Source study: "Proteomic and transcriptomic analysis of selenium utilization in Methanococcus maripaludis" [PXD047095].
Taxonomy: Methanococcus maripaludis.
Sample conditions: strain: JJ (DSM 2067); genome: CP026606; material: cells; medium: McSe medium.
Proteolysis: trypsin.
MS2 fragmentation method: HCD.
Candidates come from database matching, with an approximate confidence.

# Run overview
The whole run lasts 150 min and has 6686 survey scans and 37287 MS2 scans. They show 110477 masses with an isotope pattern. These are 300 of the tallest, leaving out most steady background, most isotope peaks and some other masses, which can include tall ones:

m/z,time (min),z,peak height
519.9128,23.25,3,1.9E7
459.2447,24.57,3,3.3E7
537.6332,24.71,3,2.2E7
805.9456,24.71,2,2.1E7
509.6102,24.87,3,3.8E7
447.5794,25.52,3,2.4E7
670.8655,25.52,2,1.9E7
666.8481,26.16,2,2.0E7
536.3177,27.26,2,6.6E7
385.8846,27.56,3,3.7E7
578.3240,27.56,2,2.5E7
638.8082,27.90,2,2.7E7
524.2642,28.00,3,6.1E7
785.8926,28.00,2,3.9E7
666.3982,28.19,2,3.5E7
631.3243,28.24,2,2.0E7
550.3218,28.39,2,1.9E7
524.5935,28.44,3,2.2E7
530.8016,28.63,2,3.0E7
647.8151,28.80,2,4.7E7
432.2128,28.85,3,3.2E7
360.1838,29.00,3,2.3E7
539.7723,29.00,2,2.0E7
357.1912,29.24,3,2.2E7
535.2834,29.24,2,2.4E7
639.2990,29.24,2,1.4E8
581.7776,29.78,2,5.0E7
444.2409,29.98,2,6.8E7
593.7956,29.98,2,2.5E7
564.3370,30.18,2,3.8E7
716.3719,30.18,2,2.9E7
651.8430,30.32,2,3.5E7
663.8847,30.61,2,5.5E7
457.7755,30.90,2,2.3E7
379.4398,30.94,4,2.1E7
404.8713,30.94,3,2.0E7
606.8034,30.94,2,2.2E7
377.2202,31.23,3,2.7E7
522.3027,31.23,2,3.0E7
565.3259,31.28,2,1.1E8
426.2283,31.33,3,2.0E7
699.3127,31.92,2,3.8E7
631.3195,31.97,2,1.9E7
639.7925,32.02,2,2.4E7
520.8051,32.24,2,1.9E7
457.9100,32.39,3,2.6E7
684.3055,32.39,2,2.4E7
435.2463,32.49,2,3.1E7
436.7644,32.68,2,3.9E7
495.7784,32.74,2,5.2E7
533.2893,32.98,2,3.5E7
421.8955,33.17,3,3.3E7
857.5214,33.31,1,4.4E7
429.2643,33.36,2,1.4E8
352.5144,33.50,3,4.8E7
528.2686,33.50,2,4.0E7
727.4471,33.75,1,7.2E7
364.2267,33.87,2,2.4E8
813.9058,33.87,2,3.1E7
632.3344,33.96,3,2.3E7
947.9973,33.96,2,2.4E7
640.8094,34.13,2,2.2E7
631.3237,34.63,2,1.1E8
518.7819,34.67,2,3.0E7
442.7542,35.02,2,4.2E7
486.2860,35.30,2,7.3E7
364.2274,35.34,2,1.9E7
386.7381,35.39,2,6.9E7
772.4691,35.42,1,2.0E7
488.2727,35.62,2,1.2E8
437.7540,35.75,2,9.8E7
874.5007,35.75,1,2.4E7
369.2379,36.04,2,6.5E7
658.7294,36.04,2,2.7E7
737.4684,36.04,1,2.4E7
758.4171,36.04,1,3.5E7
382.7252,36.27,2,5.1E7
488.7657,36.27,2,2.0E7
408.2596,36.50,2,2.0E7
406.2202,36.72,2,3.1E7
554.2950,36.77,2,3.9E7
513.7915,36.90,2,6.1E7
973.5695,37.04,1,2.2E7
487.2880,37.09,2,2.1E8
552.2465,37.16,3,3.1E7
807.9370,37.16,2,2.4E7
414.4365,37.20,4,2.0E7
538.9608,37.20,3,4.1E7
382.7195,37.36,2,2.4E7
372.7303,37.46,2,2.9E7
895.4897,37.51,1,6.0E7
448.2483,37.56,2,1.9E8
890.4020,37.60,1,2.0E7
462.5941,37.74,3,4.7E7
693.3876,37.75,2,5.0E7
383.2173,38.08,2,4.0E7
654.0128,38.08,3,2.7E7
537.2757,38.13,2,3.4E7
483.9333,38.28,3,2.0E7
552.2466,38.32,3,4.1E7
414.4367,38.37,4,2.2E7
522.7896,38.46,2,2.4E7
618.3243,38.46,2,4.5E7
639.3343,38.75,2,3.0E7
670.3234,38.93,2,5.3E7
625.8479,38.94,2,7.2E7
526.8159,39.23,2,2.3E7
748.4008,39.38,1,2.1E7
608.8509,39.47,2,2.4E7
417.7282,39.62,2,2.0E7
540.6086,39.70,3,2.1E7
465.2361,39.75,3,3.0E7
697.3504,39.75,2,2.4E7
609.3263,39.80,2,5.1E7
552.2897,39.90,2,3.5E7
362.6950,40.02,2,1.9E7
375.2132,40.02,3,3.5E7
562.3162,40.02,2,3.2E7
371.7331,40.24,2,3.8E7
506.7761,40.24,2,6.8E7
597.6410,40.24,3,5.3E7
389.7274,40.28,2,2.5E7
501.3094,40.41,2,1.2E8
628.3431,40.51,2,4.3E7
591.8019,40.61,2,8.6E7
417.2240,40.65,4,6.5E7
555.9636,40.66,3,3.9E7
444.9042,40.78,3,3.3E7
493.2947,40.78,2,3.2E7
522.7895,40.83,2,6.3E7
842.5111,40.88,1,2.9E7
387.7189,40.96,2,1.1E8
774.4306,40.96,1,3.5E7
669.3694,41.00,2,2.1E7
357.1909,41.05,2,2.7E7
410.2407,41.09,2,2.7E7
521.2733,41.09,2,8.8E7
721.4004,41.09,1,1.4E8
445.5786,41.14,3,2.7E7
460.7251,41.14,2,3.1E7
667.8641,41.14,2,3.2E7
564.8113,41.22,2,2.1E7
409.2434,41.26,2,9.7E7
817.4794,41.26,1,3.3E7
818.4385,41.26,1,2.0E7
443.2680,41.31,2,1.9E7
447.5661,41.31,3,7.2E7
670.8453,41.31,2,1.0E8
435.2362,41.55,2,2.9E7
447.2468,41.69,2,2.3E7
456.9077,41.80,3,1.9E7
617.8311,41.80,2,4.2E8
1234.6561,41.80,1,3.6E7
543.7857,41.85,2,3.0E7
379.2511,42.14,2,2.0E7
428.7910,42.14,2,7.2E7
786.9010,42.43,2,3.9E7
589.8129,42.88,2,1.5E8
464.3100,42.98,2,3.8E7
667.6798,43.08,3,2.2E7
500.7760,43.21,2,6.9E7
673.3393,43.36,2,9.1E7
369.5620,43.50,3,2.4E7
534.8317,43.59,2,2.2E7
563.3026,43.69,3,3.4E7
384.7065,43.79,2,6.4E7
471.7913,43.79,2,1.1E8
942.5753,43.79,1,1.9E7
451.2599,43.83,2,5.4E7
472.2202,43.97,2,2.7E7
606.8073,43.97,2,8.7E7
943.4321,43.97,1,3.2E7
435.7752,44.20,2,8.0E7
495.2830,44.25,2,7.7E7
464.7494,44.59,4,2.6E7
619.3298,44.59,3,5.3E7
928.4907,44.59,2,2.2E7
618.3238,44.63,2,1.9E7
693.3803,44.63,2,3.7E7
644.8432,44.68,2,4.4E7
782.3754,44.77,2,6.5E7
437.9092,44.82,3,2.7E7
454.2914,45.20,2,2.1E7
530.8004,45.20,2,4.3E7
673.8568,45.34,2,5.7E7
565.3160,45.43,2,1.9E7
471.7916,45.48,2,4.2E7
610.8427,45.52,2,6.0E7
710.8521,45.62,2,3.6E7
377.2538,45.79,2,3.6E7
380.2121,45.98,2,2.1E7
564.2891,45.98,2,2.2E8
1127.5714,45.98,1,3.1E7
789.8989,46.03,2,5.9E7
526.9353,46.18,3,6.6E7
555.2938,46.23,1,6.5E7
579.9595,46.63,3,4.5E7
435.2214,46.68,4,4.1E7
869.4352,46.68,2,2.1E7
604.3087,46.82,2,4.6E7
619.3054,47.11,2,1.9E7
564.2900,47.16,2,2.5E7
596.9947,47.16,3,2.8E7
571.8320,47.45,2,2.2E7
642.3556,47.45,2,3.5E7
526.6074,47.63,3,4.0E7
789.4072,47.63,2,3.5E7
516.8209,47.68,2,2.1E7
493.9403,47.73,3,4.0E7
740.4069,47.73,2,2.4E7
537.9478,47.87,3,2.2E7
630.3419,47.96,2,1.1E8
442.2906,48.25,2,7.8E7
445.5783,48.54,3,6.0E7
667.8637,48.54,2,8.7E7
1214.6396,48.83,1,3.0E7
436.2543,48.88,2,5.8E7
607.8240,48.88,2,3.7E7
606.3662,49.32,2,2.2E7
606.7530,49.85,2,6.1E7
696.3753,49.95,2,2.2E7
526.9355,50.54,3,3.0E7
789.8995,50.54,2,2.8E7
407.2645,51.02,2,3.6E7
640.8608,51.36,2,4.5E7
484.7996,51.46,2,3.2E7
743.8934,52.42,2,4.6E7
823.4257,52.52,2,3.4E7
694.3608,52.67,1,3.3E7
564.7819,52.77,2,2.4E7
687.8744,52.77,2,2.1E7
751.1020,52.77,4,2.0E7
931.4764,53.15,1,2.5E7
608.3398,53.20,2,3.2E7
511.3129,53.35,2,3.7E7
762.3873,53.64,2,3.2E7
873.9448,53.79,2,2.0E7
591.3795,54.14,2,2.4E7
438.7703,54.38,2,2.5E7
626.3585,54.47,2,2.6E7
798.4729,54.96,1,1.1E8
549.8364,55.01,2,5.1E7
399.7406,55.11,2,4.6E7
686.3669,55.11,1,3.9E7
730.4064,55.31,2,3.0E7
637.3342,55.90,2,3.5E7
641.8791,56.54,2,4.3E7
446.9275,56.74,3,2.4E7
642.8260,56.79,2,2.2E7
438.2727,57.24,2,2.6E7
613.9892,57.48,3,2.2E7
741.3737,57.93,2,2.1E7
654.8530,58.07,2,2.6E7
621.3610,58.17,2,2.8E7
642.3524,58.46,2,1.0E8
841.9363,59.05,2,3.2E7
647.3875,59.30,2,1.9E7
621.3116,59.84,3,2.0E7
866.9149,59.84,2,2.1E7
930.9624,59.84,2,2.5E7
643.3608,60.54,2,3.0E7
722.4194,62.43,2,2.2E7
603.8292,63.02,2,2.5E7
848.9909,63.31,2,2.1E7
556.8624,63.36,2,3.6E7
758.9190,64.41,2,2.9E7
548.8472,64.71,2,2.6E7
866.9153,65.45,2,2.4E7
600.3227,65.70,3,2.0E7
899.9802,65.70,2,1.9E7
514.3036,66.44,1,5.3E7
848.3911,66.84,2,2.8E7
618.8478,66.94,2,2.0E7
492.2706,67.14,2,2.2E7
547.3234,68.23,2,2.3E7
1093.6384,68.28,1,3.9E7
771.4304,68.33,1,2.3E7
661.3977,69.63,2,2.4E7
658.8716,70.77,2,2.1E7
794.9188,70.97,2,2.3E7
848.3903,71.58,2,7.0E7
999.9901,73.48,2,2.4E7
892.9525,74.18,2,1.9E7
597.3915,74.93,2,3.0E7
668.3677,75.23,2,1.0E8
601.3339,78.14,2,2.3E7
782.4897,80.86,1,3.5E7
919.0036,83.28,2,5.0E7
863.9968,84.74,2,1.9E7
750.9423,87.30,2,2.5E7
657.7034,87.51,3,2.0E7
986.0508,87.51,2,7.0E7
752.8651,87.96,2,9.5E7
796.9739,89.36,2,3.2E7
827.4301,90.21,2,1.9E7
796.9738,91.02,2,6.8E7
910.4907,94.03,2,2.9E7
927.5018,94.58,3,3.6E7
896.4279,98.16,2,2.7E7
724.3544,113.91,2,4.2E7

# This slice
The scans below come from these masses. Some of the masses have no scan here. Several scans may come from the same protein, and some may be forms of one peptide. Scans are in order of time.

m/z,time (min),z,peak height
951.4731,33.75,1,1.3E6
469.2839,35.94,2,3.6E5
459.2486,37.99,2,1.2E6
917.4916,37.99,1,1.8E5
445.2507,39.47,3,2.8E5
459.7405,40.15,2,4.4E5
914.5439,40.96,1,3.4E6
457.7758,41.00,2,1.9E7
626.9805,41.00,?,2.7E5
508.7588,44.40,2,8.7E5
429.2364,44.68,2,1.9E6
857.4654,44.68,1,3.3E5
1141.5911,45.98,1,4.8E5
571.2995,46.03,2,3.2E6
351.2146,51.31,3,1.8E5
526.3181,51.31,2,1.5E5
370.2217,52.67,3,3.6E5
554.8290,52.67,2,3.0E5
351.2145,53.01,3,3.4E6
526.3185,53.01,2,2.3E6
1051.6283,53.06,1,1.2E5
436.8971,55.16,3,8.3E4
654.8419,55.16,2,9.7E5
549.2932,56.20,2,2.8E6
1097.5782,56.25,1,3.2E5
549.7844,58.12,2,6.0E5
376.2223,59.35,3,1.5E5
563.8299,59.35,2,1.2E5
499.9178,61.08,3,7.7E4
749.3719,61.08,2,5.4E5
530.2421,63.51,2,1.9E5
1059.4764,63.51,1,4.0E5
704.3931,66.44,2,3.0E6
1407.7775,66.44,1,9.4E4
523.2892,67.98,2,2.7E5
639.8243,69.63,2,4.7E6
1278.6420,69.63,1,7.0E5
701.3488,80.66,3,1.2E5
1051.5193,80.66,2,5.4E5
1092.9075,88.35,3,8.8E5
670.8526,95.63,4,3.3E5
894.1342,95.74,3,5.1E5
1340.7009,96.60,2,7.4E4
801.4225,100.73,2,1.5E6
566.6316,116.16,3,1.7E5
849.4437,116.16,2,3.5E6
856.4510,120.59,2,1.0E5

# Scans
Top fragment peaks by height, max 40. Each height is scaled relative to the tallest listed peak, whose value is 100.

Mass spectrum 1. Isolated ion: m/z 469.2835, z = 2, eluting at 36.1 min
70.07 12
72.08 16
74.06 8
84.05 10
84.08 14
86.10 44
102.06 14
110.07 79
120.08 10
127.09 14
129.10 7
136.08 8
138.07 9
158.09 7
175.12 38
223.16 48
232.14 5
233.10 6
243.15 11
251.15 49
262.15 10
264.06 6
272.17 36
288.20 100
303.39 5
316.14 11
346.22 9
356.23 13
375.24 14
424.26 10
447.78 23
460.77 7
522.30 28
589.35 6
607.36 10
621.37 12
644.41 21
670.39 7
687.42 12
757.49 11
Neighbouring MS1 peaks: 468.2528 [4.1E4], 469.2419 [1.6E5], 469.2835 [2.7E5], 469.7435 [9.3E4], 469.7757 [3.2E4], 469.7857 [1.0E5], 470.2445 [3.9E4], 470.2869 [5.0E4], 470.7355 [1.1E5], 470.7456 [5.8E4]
Call: HLLK(carb)DIR
Posterior probability: 0.90
Protein: Aminoglycoside phosphotransferase (APT) family kinase protein (HNP92_001241, A0A2L1CAC5)
What each peak is:
  86.10 imm. L/I
  110.07 imm. H
  158.09 y1-NH3
  175.12 y1
  223.16 a2
  251.15 b2
  288.20 y2
  346.22 b3-H2O
  460.77 parent-NH3(2+)
  670.39 y5-NH3
  687.42 y5

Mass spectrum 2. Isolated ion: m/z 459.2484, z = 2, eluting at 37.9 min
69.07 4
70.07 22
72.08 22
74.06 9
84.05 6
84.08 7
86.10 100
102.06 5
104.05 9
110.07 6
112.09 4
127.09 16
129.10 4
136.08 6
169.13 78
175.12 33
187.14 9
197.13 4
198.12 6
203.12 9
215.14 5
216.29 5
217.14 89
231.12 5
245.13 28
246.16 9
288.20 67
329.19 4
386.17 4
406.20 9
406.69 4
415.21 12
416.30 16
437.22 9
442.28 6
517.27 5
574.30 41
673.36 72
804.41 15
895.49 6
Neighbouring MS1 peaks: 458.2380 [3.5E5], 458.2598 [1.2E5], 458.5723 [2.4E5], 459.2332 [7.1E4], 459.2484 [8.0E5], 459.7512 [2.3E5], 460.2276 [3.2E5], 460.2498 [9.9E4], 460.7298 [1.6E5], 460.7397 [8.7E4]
Call: IMVGNDIR
Posterior probability: 0.99
Protein: Phosphomannomutase (algC, A0A2L1CBV7)
What each peak is:
  72.08 imm. V
  86.10 imm. L/I
  104.05 imm. M
  112.09 imm. R-NH3
  175.12 y1
  203.12 int. MV-CO
  217.14 a2
  231.12 int. MV
  245.13 b2
  288.20 y2
  386.17 int. VGND
  517.27 y4
  574.30 y5
  673.36 y6
  804.41 y7

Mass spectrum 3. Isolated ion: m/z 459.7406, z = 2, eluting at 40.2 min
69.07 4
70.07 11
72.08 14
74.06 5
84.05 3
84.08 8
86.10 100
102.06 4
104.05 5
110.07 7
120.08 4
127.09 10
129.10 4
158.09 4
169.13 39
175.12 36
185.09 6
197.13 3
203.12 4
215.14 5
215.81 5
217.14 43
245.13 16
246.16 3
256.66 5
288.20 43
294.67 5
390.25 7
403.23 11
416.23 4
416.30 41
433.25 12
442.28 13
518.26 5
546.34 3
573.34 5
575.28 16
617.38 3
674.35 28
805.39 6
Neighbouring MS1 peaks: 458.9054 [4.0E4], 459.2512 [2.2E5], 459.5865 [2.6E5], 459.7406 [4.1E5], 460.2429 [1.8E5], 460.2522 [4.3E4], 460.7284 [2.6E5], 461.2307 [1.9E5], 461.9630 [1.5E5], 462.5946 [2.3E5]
Relative to scan 2, this peptide measures about 0.98 Da heavier. Recurring here: scan 2's b2, y1 and y2. Shifted by that mass: scan 2's y4 to 518.26, y5 to 575.28, y6 to 674.35, y7 to 805.39.
Call: IMVGN(deam)DIR
Posterior probability: 0.99
Protein: Phosphomannomutase (algC, A0A2L1CBV7)
What each peak is:
  72.08 imm. V
  86.10 imm. L/I
  104.05 imm. M
  158.09 y1-NH3
  175.12 y1
  217.14 a2
  245.13 b2
  288.20 y2
  403.23 y3
  518.26 y4
  575.28 y5
  674.35 y6
  805.39 y7

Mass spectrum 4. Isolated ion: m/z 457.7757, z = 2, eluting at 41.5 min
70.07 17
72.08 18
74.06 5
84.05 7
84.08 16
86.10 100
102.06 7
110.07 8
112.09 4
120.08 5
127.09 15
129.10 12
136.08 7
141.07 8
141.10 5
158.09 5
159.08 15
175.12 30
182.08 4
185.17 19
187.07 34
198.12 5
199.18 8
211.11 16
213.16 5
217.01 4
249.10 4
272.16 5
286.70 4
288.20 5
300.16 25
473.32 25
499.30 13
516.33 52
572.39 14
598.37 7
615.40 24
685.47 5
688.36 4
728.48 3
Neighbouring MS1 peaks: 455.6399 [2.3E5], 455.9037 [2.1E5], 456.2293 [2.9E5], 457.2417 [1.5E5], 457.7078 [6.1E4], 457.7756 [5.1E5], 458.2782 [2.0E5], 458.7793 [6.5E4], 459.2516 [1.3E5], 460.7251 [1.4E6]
Call: GELVGLK(carb)R
Posterior probability: 0.85
Protein: Threonine--tRNA ligase (thrS, Q6M057)
What each peak is:
  72.08 imm. V
  84.05 imm. E-H2O
  86.10 imm. L/I
  102.06 imm. E
  112.09 imm. R-NH3
  158.09 y1-NH3
  159.08 a2
  175.12 y1
  185.17 int. LV-CO
  187.07 b2
  213.16 int. LV
  272.16 a3
  300.16 b3
  499.30 y4-NH3
  516.33 y4
  598.37 y5-NH3
  615.40 y5
  728.48 y6

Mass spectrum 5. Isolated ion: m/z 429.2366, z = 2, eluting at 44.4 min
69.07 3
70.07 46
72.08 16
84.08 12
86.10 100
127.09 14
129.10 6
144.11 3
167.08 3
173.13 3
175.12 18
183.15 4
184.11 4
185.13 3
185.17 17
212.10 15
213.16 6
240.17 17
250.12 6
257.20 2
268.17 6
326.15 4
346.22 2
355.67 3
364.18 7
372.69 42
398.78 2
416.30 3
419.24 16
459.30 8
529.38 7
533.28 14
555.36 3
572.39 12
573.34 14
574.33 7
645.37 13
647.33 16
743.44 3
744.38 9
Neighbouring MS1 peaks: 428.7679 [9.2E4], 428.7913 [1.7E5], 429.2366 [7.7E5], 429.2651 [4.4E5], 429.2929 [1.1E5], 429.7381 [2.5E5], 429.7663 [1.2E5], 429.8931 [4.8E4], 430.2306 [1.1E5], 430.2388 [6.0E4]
Call: IPNNPFR
Posterior probability: 0.99
Protein: tRNA carboxymethyluridine synthase (HNP93_000150, A0A7J9P7Q3)
What each peak is:
  70.07 imm. P
  86.10 imm. L/I
  175.12 y1
  183.15 a2
  184.11 int. PN-CO
  212.10 int. PN
  326.15 int. PNN
  364.18 y6-NH3(2+)
  372.69 y6(2+)
  419.24 y3
  533.28 y4
  647.33 y5
  744.38 y6

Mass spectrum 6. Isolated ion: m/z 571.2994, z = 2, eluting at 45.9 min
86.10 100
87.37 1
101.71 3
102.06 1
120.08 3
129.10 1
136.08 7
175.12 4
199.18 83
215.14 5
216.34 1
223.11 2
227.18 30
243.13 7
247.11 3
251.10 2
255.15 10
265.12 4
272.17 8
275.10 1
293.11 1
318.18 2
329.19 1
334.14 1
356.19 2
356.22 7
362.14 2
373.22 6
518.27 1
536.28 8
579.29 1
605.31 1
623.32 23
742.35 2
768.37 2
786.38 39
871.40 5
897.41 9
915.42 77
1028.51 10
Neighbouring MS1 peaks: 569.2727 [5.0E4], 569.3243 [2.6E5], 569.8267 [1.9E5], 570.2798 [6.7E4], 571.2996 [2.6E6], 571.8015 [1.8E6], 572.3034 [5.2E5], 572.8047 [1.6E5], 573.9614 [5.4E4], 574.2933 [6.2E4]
Call: IIEYSYTPR
Posterior probability: 0.99
Protein: Uncharacterized protein (MMJJ_04990, A0A2L1CAL5)
What each peak is:
  86.10 imm. L/I
  102.06 imm. E
  136.08 imm. Y
  175.12 y1
  199.18 a2
  215.14 int. IE-CO
  223.11 int. YS-CO
  227.18 b2
  243.13 int. IE
  247.11 int. YT-H2O
  251.10 int. YS
  255.15 y2-NH3
  265.12 int. YT
  272.17 y2
  275.10 int. EY-H2O
  293.11 int. EY
  356.19 y3-NH3
  356.22 b3
  373.22 y3
  518.27 y4-H2O
  536.28 y4
  605.31 y5-H2O
  623.32 y5
  768.37 y6-H2O
  786.38 y6
  897.41 y7-H2O
  915.42 y7
  1028.51 y8

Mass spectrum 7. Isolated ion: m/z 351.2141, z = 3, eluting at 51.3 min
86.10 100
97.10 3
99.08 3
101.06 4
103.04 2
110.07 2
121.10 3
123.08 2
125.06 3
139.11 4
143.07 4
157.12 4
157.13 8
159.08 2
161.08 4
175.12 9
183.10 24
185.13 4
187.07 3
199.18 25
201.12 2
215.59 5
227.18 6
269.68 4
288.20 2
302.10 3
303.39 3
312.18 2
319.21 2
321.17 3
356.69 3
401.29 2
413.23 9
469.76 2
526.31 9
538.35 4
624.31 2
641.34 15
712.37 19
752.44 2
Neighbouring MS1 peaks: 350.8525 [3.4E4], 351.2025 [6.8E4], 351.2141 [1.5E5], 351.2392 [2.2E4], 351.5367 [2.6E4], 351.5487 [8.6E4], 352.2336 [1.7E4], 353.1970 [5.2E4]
Call: IIIADLTHR
Posterior probability: 0.99
Protein: Uncharacterized protein (MMJJ_04990, A0A2L1CAL5)
What each peak is:
  86.10 imm. L/I
  110.07 imm. H
  157.13 int. IA-CO
  159.08 int. AD-CO
  175.12 y1
  185.13 int. IA
  187.07 int. AD
  199.18 a2
  227.18 b2
  312.18 y2
  321.17 y5(2+)
  356.69 y6(2+)
  413.23 y3
  526.31 y4
  624.31 y5-NH3
  641.34 y5
  712.37 y6

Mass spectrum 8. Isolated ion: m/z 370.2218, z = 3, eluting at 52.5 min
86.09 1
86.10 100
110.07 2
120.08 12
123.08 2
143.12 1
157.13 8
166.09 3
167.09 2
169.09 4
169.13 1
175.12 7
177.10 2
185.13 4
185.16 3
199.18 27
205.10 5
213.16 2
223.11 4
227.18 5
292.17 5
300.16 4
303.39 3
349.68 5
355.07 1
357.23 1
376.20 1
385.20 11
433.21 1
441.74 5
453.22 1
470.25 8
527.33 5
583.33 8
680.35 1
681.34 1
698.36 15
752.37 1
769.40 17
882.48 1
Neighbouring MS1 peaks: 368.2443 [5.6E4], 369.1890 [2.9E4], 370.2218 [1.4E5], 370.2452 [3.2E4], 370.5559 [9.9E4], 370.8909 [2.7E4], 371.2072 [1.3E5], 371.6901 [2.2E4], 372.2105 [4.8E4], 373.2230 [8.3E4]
Relative to scan 7, this peptide measures about 57.02 Da heavier. The peaks in common include scan 7's b2 and y1. Moved by the same mass, divided by the ion's charge: scan 7's y3 to 470.25, y4 to 583.33, y5 to 698.36, y5(2+) to 349.68, y6 to 769.40.
Call: IIIADLTH(cam)R
Posterior probability: 0.70
Protein: Uncharacterized protein (MMJJ_04990, A0A2L1CAL5), if the peptide is right
What each peak is:
  86.10 imm. L/I
  110.07 imm. H
  157.13 int. IA-CO
  175.12 y1
  185.13 int. IA
  199.18 a2
  227.18 b2
  292.17 y4(2+)
  300.16 int. IAD
  349.68 y5(2+)
  376.20 y6-H2O(2+)
  385.20 y6(2+)
  441.74 y7(2+)
  453.22 y3-NH3
  470.25 y3
  583.33 y4
  680.35 y5-H2O
  681.34 y5-NH3
  698.36 y5
  752.37 y6-NH3
  769.40 y6
  882.48 y7

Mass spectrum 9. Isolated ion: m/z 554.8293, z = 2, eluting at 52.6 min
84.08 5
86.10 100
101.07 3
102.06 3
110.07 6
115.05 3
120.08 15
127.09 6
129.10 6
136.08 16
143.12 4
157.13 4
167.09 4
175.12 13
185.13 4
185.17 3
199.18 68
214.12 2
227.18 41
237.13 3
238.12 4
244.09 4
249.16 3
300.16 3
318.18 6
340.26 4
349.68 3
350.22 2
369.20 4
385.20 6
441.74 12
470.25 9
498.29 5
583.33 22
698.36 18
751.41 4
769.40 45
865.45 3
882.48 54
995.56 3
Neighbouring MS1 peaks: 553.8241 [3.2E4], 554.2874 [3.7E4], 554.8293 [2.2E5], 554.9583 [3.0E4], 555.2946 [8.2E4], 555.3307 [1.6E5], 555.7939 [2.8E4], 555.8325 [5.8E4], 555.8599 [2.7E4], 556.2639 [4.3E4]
Against scan 7, this peptide measures about 57.02 Da heavier. Recurring here: scan 7's b2 and y1. Shifted by that mass, divided by the ion's charge: scan 7's y2 to 369.20, y3 to 470.25, y4 to 583.33, y5 to 698.36, y5(2+) to 349.68.
Call: IIIADLTH(cam)R
Posterior probability: 0.90
Protein: Uncharacterized protein (MMJJ_04990, A0A2L1CAL5)
What each peak is:
  86.10 imm. L/I
  110.07 imm. H
  157.13 int. IA-CO
  175.12 y1
  185.13 int. IA
  199.18 a2
  227.18 b2
  300.16 int. IAD
  340.26 b3
  349.68 y5(2+)
  369.20 y2
  385.20 y6(2+)
  441.74 y7(2+)
  470.25 y3
  498.29 y8(2+)
  583.33 y4
  698.36 y5
  769.40 y6
  865.45 y7-NH3
  882.48 y7
  995.56 y8

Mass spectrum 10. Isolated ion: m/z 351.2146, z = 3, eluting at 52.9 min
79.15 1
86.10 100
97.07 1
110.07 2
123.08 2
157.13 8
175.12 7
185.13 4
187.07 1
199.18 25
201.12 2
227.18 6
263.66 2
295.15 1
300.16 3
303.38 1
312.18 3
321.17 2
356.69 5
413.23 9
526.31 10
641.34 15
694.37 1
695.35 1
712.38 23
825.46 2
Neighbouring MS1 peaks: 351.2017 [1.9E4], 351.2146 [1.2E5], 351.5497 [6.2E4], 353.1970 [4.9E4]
The same precursor as scan 7, but 2 min later. Recurring here: that scan's y1, y2, y3, y4, y5, y5(2+), y6 and y6(2+).
Call: IIIADLTHR
Posterior probability: 0.99
Protein: Uncharacterized protein (MMJJ_04990, A0A2L1CAL5)
What each peak is:
  86.10 imm. L/I
  110.07 imm. H
  157.13 int. IA-CO
  175.12 y1
  185.13 int. IA
  187.07 int. AD
  199.18 a2
  227.18 b2
  263.66 y4(2+)
  295.15 y2-NH3
  300.16 int. IAD
  312.18 y2
  321.17 y5(2+)
  356.69 y6(2+)
  413.23 y3
  526.31 y4
  641.34 y5
  694.37 y6-H2O
  695.35 y6-NH3
  712.38 y6
  825.46 y7

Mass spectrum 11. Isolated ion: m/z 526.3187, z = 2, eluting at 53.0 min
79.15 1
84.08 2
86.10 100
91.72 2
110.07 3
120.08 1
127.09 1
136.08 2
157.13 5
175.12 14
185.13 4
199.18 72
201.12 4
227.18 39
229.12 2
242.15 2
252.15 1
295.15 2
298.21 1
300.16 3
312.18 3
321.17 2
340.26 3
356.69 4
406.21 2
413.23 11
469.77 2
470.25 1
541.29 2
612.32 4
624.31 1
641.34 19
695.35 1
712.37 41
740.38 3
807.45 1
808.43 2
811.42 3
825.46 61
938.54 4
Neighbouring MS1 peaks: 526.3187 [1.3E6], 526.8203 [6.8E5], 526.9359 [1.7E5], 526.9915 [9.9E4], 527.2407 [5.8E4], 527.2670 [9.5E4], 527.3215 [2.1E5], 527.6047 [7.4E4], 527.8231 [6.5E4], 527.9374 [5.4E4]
Same neutral mass as scan 10, in a different charge state and at about the same time. The peaks in common include scan 10's y1, y2, y3, y5, y5(2+), y6, y6(2+) and y7.
Call: IIIADLTHR
Posterior probability: 0.99
Protein: Uncharacterized protein (MMJJ_04990, A0A2L1CAL5)
What each peak is:
  86.10 imm. L/I
  110.07 imm. H
  157.13 int. IA-CO
  175.12 y1
  185.13 int. IA
  199.18 a2
  201.12 int. DL-CO
  227.18 b2
  229.12 int. DL
  295.15 y2-NH3
  298.21 int. IIA
  300.16 int. IAD
  312.18 y2
  321.17 y5(2+)
  340.26 b3
  356.69 y6(2+)
  413.23 y3
  469.77 y8(2+)
  624.31 y5-NH3
  641.34 y5
  695.35 y6-NH3
  712.37 y6
  807.45 y7-H2O
  808.43 y7-NH3
  825.46 y7
  938.54 y8

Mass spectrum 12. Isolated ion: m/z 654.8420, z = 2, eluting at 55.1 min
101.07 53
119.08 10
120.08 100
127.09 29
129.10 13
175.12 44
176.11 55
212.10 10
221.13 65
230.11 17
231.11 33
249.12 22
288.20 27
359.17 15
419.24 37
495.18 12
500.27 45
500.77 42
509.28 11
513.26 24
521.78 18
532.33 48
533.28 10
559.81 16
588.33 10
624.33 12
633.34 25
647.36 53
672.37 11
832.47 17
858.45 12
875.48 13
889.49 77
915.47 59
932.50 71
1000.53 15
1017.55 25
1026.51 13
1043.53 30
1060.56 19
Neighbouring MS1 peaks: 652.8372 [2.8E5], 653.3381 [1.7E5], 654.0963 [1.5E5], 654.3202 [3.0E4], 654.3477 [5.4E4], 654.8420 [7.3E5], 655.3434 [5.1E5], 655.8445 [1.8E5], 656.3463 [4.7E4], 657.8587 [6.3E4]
Call: FTQGGK(carb)DLMLR
Posterior probability: 0.90
Protein: Threonine--tRNA ligase (thrS, Q6M057)
What each peak is:
  101.07 imm. Q
  120.08 imm. F
  175.12 y1
  212.10 int. TQ-H2O
  221.13 a2
  230.11 int. TQ
  231.11 b2-H2O
  249.12 b2
  288.20 y2
  359.17 b3-H2O
  419.24 y3
  521.78 y9-H2O(2+)
  532.33 y4
  647.36 y5
  858.45 y7-NH3
  875.48 y7
  915.47 y8-NH3
  932.50 y8
  1043.53 y9-NH3
  1060.56 y9

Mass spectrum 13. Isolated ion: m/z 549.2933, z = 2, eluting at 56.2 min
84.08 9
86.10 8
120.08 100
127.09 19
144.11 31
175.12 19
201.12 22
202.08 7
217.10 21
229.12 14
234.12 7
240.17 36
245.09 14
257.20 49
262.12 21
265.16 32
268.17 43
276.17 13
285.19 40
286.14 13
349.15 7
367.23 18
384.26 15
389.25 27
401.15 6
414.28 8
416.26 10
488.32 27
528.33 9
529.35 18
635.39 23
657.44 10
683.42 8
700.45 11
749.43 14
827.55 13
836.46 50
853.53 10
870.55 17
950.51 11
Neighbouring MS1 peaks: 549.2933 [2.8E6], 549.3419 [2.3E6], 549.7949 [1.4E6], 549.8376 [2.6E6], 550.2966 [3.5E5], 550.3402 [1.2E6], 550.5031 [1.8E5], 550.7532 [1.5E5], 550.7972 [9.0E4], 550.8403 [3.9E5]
Call: FNSNFVITR
Posterior probability: 0.99
Protein: Bifunctional protein HldE (hldE_2, A0A2L1CCT7)
What each peak is:
  86.10 imm. L/I
  120.08 imm. F
  175.12 y1
  202.08 int. NS
  234.12 a2
  245.09 b2-NH3
  262.12 b2
  276.17 y2
  349.15 b3
  389.25 y3
  488.32 y4
  635.39 y5
  749.43 y6
  836.46 y7
  950.51 y8

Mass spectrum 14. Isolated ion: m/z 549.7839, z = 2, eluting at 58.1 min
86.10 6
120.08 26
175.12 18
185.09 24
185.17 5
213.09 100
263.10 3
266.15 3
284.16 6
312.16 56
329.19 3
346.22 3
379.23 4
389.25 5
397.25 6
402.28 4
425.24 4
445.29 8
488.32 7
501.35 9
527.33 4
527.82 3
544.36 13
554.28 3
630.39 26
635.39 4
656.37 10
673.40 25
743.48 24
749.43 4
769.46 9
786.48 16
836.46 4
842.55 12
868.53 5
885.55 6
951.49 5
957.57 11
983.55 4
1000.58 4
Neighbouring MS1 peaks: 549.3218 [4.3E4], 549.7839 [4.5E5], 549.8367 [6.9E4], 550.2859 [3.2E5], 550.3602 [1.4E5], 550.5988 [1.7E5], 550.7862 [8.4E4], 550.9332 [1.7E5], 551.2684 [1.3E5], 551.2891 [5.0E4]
Relative to scan 13, the neutral mass is about 0.98 Da heavier. Recurring here: that scan's y1, y3, y4, y5, y6 and y7. Moved by the same mass: scan 13's b2 to 263.10, y8 to 951.49.
Call: FN(deam)SNFVITR
Posterior probability: 0.99
Protein: Bifunctional protein HldE (hldE_2, A0A2L1CCT7)
What each peak is:
  86.10 imm. L/I
  120.08 imm. F
  175.12 y1
  263.10 b2
  389.25 y3
  488.32 y4
  635.39 y5
  749.43 y6
  836.46 y7
  951.49 y8

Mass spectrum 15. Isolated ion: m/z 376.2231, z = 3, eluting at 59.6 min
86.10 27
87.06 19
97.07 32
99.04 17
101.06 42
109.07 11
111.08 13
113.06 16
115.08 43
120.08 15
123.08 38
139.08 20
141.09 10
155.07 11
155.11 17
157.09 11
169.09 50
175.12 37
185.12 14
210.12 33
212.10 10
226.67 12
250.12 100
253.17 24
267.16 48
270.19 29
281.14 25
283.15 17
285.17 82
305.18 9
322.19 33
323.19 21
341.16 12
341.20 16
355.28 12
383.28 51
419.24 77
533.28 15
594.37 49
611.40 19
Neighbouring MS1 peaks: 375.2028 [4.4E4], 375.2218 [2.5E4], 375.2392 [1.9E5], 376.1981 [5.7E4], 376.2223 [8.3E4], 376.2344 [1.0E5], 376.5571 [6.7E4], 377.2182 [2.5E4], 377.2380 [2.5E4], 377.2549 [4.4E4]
Compared with scan 5, this peptide measures about 269.19 Da heavier. Shared peaks include that scan's y1, y3 and y4.
Call: LRIPNNPFR
Posterior probability: 0.99
Protein: tRNA carboxymethyluridine synthase (HNP93_000150, A0A7J9P7Q3)
What each peak is:
  86.10 imm. L/I
  87.06 imm. N
  120.08 imm. F
  175.12 y1
  210.12 y3(2+)
  253.17 b2-NH3
  270.19 b2
  322.19 y2
  355.28 a3
  383.28 b3
  419.24 y3
  533.28 y4
  594.37 b5

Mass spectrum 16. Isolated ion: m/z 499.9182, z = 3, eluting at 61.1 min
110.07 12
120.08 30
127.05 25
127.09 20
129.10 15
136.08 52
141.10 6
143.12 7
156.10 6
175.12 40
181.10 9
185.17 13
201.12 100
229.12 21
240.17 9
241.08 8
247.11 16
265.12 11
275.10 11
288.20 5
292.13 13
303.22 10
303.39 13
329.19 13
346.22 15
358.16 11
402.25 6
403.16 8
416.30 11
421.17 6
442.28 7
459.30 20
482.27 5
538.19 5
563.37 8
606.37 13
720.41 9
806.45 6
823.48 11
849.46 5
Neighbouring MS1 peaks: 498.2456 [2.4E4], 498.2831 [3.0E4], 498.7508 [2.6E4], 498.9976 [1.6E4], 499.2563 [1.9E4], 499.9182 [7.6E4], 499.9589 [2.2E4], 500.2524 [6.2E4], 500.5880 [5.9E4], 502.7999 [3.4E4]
Call: DIEYQENFIK(carb)R
Posterior probability: 0.90
Protein: tRNA carboxymethyluridine synthase (HNP93_000150, A0A7J9P7Q3)
What each peak is:
  120.08 imm. F
  136.08 imm. Y
  175.12 y1
  201.12 a2
  229.12 b2
  292.13 int. YQ
  329.19 y2-NH3
  346.22 y2
  358.16 b3
  403.16 int. EYQ-H2O
  421.17 int. EYQ
  442.28 y3-NH3
  459.30 y3
  606.37 y4
  720.41 y5
  849.46 y6

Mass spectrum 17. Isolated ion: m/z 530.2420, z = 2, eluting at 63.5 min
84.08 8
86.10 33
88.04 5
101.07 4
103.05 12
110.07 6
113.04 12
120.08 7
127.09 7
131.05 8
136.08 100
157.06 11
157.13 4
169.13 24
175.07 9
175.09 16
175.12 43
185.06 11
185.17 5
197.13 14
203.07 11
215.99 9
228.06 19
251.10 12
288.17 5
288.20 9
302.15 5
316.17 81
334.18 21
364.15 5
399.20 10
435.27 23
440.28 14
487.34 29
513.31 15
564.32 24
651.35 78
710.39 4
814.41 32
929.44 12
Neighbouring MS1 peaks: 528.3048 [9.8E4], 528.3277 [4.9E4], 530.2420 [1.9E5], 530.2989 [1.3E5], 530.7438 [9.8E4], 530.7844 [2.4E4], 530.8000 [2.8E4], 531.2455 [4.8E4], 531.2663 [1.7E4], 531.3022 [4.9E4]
Call: (carb)-SDYSEFIR
Posterior probability: 0.90
Protein: tRNA carboxymethyluridine synthase (HNP93_000150, A0A7J9P7Q3)
What each peak is:
  86.10 imm. L/I
  88.04 imm. D
  103.05 a1
  120.08 imm. F
  131.05 b1
  136.08 imm. Y
  175.12 y1
  228.06 b2-H2O
  251.10 int. YS
  288.20 y2
  364.15 int. SEF
  435.27 y3
  564.32 y4
  651.35 y5
  814.41 y6
  929.44 y7

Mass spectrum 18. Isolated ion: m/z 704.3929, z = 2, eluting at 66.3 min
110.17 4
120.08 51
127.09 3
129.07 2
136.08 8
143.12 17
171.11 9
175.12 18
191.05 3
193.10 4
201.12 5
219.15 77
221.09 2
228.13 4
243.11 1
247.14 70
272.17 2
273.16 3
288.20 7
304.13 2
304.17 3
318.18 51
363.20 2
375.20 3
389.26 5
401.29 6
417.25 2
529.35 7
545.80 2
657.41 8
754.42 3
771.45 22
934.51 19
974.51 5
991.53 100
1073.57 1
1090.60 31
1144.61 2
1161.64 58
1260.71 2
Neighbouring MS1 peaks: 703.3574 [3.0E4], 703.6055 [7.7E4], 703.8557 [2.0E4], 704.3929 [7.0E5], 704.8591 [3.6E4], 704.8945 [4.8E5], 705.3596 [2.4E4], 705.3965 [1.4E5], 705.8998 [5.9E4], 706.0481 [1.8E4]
Call: FVAVGYNQQLLR
Posterior probability: 0.99
Protein: Bifunctional protein HldE (hldE_2, A0A2L1CCT7)
What each peak is:
  120.08 imm. F
  136.08 imm. Y
  143.12 int. VA-CO
  171.11 int. VA
  175.12 y1
  193.10 int. GY-CO
  219.15 a2
  221.09 int. GY
  228.13 int. AVG
  243.11 int. NQ
  247.14 b2
  288.20 y2
  318.18 b3
  389.26 a4
  401.29 y3
  417.25 b4
  529.35 y4
  545.80 y9(2+)
  657.41 y5
  754.42 y6-NH3
  771.45 y6
  934.51 y7
  974.51 y8-NH3
  991.53 y8
  1073.57 y9-NH3
  1090.60 y9
  1144.61 y10-NH3
  1161.64 y10
  1260.71 y11

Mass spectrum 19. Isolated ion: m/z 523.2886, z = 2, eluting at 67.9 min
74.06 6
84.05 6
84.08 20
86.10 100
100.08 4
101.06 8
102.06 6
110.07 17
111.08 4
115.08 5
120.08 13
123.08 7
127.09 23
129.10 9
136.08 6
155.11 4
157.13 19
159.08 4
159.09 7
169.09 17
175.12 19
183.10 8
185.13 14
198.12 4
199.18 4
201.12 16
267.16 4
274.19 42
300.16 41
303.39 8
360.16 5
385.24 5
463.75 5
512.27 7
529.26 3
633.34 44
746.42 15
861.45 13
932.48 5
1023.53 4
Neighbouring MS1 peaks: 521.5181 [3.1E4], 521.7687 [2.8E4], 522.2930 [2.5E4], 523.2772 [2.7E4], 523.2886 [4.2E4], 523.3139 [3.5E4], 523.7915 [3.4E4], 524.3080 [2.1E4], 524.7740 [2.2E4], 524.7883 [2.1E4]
Call: IADIPFDVR
Posterior probability: 0.99
Protein: Uncharacterized protein (MMJJ_04990, A0A2L1CAL5)
What each peak is:
  86.10 imm. L/I
  120.08 imm. F
  157.13 a2
  175.12 y1
  185.13 b2
  274.19 y2
  300.16 b3
  360.16 int. PFD
  633.34 y5
  746.42 y6
  861.45 y7
  932.48 y8

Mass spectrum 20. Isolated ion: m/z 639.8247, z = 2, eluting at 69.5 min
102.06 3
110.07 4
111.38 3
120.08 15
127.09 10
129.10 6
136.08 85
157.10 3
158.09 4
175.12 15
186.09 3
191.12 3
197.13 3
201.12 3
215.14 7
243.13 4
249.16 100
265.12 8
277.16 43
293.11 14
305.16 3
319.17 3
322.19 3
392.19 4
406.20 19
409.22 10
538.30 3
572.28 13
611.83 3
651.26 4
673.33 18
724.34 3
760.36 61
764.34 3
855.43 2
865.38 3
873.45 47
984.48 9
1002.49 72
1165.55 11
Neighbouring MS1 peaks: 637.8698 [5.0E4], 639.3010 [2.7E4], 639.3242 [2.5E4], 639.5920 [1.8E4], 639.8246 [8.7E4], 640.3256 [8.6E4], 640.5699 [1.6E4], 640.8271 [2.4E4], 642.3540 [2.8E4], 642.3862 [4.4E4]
Call: LYELSTYSFR
Posterior probability: 0.99
Protein: Threonine--tRNA ligase (thrS, Q6M057)
What each peak is:
  102.06 imm. E
  120.08 imm. F
  136.08 imm. Y
  158.09 y1-NH3
  175.12 y1
  201.12 int. LS
  215.14 int. EL-CO
  243.13 int. EL
  249.16 a2
  265.12 int. TY
  277.16 b2
  293.11 int. YE
  305.16 y2-NH3
  322.19 y2
  392.19 y3-NH3
  406.20 b3
  409.22 y3
  572.28 y4
  673.33 y5
  760.36 y6
  855.43 y7-H2O
  873.45 y7
  984.48 y8-H2O
  1002.49 y8
  1165.55 y9

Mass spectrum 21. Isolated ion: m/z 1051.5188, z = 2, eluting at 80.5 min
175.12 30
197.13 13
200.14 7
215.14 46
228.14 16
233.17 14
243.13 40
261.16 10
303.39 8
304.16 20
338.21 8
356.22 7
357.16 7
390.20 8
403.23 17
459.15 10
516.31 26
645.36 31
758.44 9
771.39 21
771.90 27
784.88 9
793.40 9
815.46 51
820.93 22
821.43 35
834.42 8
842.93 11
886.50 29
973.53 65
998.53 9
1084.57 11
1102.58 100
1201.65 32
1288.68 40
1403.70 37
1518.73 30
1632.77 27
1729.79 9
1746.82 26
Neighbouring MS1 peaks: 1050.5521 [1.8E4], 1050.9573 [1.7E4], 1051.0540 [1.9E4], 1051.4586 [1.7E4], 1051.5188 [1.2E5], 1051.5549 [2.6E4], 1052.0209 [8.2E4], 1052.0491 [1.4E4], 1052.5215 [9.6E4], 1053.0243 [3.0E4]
Call: EIINNDDSVESAGLELVER
Posterior probability: 0.99
Protein: Bifunctional protein HldE (hldE_2, A0A2L1CCT7)
What each peak is:
  175.12 y1
  200.14 int. IN-CO
  215.14 a2
  228.14 int. IN
  243.13 b2
  304.16 y2
  338.21 b3-H2O
  356.22 b3
  403.23 y3
  459.15 int. NNDD
  516.31 y4
  645.36 y5
  758.44 y6
  815.46 y7
  886.50 y8
  973.53 y9
  1084.57 y10-H2O
  1102.58 y10
  1201.65 y11
  1288.68 y12
  1403.70 y13
  1518.73 y14
  1632.77 y15
  1729.79 y16-NH3
  1746.82 y16

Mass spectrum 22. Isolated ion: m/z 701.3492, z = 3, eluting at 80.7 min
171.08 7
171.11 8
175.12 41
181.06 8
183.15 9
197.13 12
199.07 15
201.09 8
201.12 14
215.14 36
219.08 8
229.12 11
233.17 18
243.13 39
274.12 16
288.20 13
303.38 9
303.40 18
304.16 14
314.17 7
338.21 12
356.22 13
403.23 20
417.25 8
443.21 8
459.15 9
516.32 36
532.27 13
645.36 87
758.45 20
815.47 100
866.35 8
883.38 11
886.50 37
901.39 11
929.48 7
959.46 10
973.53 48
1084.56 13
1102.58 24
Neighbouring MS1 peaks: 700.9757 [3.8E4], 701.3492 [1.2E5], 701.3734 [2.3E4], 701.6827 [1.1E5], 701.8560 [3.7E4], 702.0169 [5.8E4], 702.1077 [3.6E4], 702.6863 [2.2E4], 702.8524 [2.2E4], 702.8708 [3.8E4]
The same neutral mass as scan 21, in a different charge state and at about the same time. The peaks in common include that scan's y3, y4, y5, y6, y7, y8, y9 and y10.
Call: EIINNDDSVESAGLELVER
Posterior probability: 0.99
Protein: Bifunctional protein HldE (hldE_2, A0A2L1CCT7)
What each peak is:
  171.11 int. GL
  175.12 y1
  201.12 int. VE-CO
  215.14 a2
  229.12 int. VE
  243.13 b2
  304.16 y2
  338.21 b3-H2O
  356.22 b3
  403.23 y3
  459.15 int. NNDD
  516.32 y4
  645.36 y5
  758.45 y6
  815.47 y7
  883.38 b8-H2O
  886.50 y8
  901.39 b8
  973.53 y9
  1084.56 y10-H2O
  1102.58 y10

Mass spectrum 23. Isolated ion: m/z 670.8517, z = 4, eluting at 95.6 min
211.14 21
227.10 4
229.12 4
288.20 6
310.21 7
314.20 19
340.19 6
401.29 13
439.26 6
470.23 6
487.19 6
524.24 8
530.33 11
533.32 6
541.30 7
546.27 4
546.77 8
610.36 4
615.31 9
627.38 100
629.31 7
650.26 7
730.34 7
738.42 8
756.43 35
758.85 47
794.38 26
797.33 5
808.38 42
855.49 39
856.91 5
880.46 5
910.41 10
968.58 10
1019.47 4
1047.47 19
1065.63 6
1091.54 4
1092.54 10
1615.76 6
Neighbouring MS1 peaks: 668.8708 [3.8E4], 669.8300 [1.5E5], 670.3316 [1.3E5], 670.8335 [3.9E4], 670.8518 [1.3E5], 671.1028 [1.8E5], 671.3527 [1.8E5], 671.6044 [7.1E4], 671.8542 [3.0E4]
Call: GEYHYFIHPISDGVPLVEPELLR
Posterior probability: 0.99
Protein: Hypoxanthine/guanine phosphoribosyltransferase (hpt, Q6M0X3)
What each peak is:
  211.14 int. PI
  227.10 int. EP
  229.12 int. VE
  288.20 y2
  310.21 int. VPL
  314.20 y5(2+)
  340.19 int. PEL
  401.29 y3
  439.26 int. PLVE
  470.23 int. PISDG
  487.19 b4
  524.24 b8(2+)
  530.33 y4
  533.32 y9(2+)
  610.36 y5-NH3
  627.38 y5
  629.31 b10(2+)
  650.26 b5
  730.34 b12(2+)
  738.42 y6-H2O
  756.43 y6
  758.85 b13(2+)
  797.33 b6
  808.38 b14(2+)
  855.49 y7
  856.91 b15(2+)
  910.41 b7
  968.58 y8
  1019.47 a8
  1047.47 b8
  1065.63 y9
  1615.76 b14

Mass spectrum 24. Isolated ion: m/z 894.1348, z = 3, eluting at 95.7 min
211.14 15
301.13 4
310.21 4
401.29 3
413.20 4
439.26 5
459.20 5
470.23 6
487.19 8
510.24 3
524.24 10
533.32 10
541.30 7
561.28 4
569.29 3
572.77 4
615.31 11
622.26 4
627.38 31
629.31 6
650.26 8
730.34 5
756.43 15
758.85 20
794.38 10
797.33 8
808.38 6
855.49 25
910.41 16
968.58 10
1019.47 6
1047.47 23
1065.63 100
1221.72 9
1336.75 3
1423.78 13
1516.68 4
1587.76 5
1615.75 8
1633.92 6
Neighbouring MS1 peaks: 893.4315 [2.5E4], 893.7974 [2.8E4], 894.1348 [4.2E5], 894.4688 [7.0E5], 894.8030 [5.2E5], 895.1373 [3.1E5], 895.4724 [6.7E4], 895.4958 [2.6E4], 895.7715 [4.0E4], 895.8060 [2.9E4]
Same neutral mass as scan 23, at another charge and at about the same time. Shared peaks include scan 23's b14(2+), y3, y5, y6, y7, y8, y9 and y9(2+).
Call: GEYHYFIHPISDGVPLVEPELLR
Posterior probability: 0.99
Protein: Hypoxanthine/guanine phosphoribosyltransferase (hpt, Q6M0X3)
What each peak is:
  211.14 int. PI
  301.13 int. YH
  310.21 int. VPL
  401.29 y3
  413.20 int. PISD
  439.26 int. PLVE
  459.20 a4
  470.23 int. PISDG
  487.19 b4
  524.24 b8(2+)
  533.32 y9(2+)
  561.28 int. HYFI
  569.29 int. PISDGV
  572.77 b9(2+)
  622.26 a5
  627.38 y5
  629.31 b10(2+)
  650.26 b5
  730.34 b12(2+)
  756.43 y6
  758.85 b13(2+)
  797.33 b6
  808.38 b14(2+)
  855.49 y7
  910.41 b7
  968.58 y8
  1019.47 a8
  1047.47 b8
  1065.63 y9
  1221.72 y11
  1336.75 y12
  1423.78 y13
  1516.68 b13
  1587.76 a14
  1615.75 b14
  1633.92 y15

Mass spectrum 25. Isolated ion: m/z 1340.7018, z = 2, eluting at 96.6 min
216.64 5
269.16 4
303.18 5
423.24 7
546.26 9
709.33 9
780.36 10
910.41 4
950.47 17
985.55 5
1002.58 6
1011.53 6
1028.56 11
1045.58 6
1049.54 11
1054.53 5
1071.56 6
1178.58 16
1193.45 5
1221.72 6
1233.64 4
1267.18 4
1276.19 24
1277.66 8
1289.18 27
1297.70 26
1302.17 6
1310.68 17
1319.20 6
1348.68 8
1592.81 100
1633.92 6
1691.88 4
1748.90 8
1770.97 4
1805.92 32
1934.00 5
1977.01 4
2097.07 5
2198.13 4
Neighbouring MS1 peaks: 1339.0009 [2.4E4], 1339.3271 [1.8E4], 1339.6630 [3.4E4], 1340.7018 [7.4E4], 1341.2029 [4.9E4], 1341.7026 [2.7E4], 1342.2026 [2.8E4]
Same neutral mass as scan 24, in a different charge state. The peaks in common include that scan's b7, y11 and y15.
Call: GEYHYFIHPISDGVPLVEPELLR
Posterior probability: 0.60
Protein: Hypoxanthine/guanine phosphoribosyltransferase (hpt, Q6M0X3), if the peptide is right
What each peak is:
  910.41 b7
  1221.72 y11
  1633.92 y15
  1770.97 y16

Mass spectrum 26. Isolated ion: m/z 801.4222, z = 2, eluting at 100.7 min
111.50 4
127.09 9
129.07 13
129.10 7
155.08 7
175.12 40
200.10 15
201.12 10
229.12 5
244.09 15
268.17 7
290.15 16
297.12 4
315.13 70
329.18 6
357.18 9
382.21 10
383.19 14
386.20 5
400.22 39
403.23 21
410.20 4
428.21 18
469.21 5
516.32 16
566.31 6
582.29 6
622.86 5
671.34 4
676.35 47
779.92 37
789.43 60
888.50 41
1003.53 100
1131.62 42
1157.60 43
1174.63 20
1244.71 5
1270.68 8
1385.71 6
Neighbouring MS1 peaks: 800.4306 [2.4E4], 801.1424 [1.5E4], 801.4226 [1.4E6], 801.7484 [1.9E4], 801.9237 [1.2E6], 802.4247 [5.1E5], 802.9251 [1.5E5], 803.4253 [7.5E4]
Call: AGADIK(carb)DVLC(cam)IIDR
Posterior probability: 0.90
Protein: Hypoxanthine/guanine phosphoribosyltransferase (hpt, Q6M0X3)
What each peak is:
  129.07 b2
  175.12 y1
  200.10 b3
  201.12 int. DI-CO
  229.12 int. DI
  244.09 int. GAD
  290.15 y2
  297.12 b4-H2O
  315.13 b4
  357.18 int. GADI
  386.20 y3-NH3
  400.22 a5
  403.23 y3
  410.20 b5-H2O
  428.21 b5
  516.32 y4
  582.29 b6-NH3
  676.35 y5
  789.43 y6
  888.50 y7
  1003.53 y8
  1157.60 y9-NH3
  1174.63 y9
  1270.68 y10-NH3
  1385.71 y11-NH3

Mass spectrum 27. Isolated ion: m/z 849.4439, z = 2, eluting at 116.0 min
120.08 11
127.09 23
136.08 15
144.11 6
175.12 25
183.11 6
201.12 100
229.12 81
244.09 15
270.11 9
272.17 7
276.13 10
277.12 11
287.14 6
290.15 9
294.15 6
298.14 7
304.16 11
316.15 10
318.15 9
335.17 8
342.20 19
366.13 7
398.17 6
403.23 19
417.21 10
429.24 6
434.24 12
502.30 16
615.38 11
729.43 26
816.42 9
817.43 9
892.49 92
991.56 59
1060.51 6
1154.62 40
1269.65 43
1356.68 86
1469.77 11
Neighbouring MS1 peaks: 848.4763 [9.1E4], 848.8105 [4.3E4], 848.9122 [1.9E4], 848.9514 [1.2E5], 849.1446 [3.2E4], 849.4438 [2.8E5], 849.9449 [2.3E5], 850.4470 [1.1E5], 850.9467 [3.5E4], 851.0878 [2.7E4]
Call: DLLSDYVYNLVVER
Posterior probability: 0.99
Protein: Threonine--tRNA ligase (thrS, Q6M057)
What each peak is:
  136.08 imm. Y
  175.12 y1
  201.12 a2
  229.12 b2
  287.14 y2-NH3
  298.14 int. LSD-H2O
  304.16 y2
  316.15 int. LSD
  342.20 b3
  366.13 int. SDY
  403.23 y3
  429.24 b4
  502.30 y4
  615.38 y5
  729.43 y6
  892.49 y7
  991.56 y8
  1154.62 y9
  1269.65 y10
  1356.68 y11
  1469.77 y12

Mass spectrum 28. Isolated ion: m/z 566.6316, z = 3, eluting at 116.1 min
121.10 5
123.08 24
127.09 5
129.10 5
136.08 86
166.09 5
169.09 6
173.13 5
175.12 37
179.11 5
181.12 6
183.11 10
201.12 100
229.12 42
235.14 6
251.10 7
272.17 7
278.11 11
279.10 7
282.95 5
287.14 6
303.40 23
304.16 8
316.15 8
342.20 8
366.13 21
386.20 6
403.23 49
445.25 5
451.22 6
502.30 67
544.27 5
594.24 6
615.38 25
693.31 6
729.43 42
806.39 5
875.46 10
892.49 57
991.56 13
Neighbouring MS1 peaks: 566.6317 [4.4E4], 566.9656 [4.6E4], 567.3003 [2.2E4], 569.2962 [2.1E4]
The same neutral mass as scan 27, at another charge and at about the same time. Shared peaks include that scan's y1, y2, y3, y4, y5, y6, y7 and y8.
Call: DLLSDYVYNLVVER
Posterior probability: 0.99
Protein: Threonine--tRNA ligase (thrS, Q6M057)
What each peak is:
  136.08 imm. Y
  175.12 y1
  201.12 a2
  229.12 b2
  251.10 int. DY-CO
  278.11 int. YN
  279.10 int. DY
  287.14 y2-NH3
  304.16 y2
  316.15 int. LSD
  342.20 b3
  366.13 int. SDY
  386.20 y3-NH3
  403.23 y3
  502.30 y4
  544.27 b5
  615.38 y5
  729.43 y6
  806.39 b7
  875.46 y7-NH3
  892.49 y7
  991.56 y8

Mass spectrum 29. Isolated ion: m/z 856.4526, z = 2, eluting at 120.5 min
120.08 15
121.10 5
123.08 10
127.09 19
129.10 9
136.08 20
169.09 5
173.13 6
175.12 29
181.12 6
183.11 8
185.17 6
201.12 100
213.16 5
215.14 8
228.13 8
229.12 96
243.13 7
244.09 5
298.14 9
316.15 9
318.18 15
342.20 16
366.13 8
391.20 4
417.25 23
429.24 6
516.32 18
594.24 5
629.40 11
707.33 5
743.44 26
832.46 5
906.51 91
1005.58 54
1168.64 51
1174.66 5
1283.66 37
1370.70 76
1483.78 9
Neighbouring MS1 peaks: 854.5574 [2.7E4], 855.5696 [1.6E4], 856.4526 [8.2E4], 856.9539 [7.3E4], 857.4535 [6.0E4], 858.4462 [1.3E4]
Relative to scan 27, the neutral mass is about 14.02 Da heavier. Recurring here: that scan's b2, b3, b4 and y1. Shifted by that mass: scan 27's y2 to 318.18, y3 to 417.25, y4 to 516.32, y5 to 629.40, y6 to 743.44.
Call: DLLSDYVYNLVVE(me)R
Posterior probability: 0.90
Protein: Threonine--tRNA ligase (thrS, Q6M057)
What each peak is:
  136.08 imm. Y
  175.12 y1
  185.17 int. LV-CO
  201.12 a2
  213.16 int. LV
  215.14 int. VE(me)-CO
  228.13 int. NL
  229.12 b2
  243.13 int. VE(me)
  298.14 int. LSD-H2O
  316.15 int. LSD
  318.18 y2
  342.20 b3
  366.13 int. SDY
  391.20 int. YNL
  417.25 y3
  429.24 b4
  516.32 y4
  629.40 y5
  707.33 b6
  743.44 y6
  906.51 y7
  1005.58 y8
  1168.64 y9
  1283.66 y10
  1370.70 y11
  1483.78 y12

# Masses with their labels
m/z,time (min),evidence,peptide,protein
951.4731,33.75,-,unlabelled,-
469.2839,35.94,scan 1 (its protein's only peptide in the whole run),HLLK(carb)DIR,Aminoglycoside phosphotransferase (APT) family kinase protein (A0A2L1CAC5) (rests on one peptide)
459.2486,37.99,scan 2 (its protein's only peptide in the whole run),IMVGNDIR,algC (rests on one peptide)
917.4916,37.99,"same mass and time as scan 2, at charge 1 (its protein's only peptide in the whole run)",IMVGNDIR,algC (rests on one peptide)
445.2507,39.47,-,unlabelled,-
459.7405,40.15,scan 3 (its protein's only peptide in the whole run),IMVGN(deam)DIR,algC (rests on one peptide)
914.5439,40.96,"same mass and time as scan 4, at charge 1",GELVGLK(carb)R,thrS
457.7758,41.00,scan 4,GELVGLK(carb)R,thrS
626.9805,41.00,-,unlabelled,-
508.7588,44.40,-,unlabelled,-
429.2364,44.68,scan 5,IPNNPFR,tRNA carboxymethyluridine synthase (A0A7J9P7Q3)
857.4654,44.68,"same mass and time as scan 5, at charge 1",IPNNPFR,tRNA carboxymethyluridine synthase (A0A7J9P7Q3)
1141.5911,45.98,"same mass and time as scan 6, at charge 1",IIEYSYTPR,Uncharacterized protein (A0A2L1CAL5)
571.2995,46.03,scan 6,IIEYSYTPR,Uncharacterized protein (A0A2L1CAL5)
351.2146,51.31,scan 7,IIIADLTHR,Uncharacterized protein (A0A2L1CAL5)
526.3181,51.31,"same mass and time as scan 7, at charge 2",IIIADLTHR,Uncharacterized protein (A0A2L1CAL5)
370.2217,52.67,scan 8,IIIADLTH(cam)R (uncertain),"Uncharacterized protein (A0A2L1CAL5), if the peptide is right"
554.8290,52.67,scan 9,IIIADLTH(cam)R,Uncharacterized protein (A0A2L1CAL5)
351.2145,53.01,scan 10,IIIADLTHR,Uncharacterized protein (A0A2L1CAL5)
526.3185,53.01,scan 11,IIIADLTHR,Uncharacterized protein (A0A2L1CAL5)
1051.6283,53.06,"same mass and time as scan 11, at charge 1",IIIADLTHR,Uncharacterized protein (A0A2L1CAL5)
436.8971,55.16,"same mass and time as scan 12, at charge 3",FTQGGK(carb)DLMLR,thrS
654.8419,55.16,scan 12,FTQGGK(carb)DLMLR,thrS
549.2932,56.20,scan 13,FNSNFVITR,Bifunctional protein HldE (A0A2L1CCT7)
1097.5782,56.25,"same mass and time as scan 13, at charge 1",FNSNFVITR,Bifunctional protein HldE (A0A2L1CCT7)
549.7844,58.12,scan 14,FN(deam)SNFVITR,Bifunctional protein HldE (A0A2L1CCT7)
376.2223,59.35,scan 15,LRIPNNPFR,tRNA carboxymethyluridine synthase (A0A7J9P7Q3)
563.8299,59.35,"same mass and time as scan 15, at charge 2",LRIPNNPFR,tRNA carboxymethyluridine synthase (A0A7J9P7Q3)
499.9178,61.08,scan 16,DIEYQENFIK(carb)R,tRNA carboxymethyluridine synthase (A0A7J9P7Q3)
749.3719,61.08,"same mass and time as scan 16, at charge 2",DIEYQENFIK(carb)R,tRNA carboxymethyluridine synthase (A0A7J9P7Q3)
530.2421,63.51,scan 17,(carb)-SDYSEFIR,tRNA carboxymethyluridine synthase (A0A7J9P7Q3)
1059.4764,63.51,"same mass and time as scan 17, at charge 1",(carb)-SDYSEFIR,tRNA carboxymethyluridine synthase (A0A7J9P7Q3)
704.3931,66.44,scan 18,FVAVGYNQQLLR,Bifunctional protein HldE (A0A2L1CCT7)
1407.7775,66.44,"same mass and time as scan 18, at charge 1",FVAVGYNQQLLR,Bifunctional protein HldE (A0A2L1CCT7)
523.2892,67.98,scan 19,IADIPFDVR,Uncharacterized protein (A0A2L1CAL5)
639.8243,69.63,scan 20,LYELSTYSFR,thrS
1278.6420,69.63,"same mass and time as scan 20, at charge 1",LYELSTYSFR,thrS
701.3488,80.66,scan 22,EIINNDDSVESAGLELVER,Bifunctional protein HldE (A0A2L1CCT7)
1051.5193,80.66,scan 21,EIINNDDSVESAGLELVER,Bifunctional protein HldE (A0A2L1CCT7)
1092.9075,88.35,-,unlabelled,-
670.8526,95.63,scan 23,GEYHYFIHPISDGVPLVEPELLR,hpt
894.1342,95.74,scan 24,GEYHYFIHPISDGVPLVEPELLR,hpt
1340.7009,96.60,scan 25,GEYHYFIHPISDGVPLVEPELLR (uncertain),"hpt, if the peptide is right"
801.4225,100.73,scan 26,AGADIK(carb)DVLC(cam)IIDR,hpt
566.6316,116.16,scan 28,DLLSDYVYNLVVER,thrS
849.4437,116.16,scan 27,DLLSDYVYNLVVER,thrS
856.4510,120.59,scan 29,DLLSDYVYNLVVE(me)R,thrS

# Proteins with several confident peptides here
- Scans 4, 12, 20, 27, 28 and 29: 4 peptides of Threonine--tRNA ligase (thrS, Q6M057). These scans cover residues 232-245, 277-287, 312-321 and 326-333 of its 622 residues.
- Scans 5, 15, 16 and 17: 4 peptides of tRNA carboxymethyluridine synthase (HNP93_000150, A0A7J9P7Q3). These scans cover residues 2-9, 170-180 and 447-455 of its 541 residues.
- Scans 6, 7, 9, 10, 11 and 19: 3 peptides of Uncharacterized protein (MMJJ_04990, A0A2L1CAL5). These scans cover residues 319-327, 352-360 and 364-372 of its 392 residues. Scan 8 may belong here too.
- Scans 13, 14, 18, 21 and 22: 3 peptides of Bifunctional protein HldE (hldE_2, A0A2L1CCT7). These scans cover residues 98-109 and 197-224 of its 306 residues.
- Scans 23, 24 and 26: 2 peptides of Hypoxanthine/guanine phosphoribosyltransferase (hpt, Q6M0X3). These scans cover residues 18-40 and 140-153 of its 185 residues. Scan 25 may belong here too.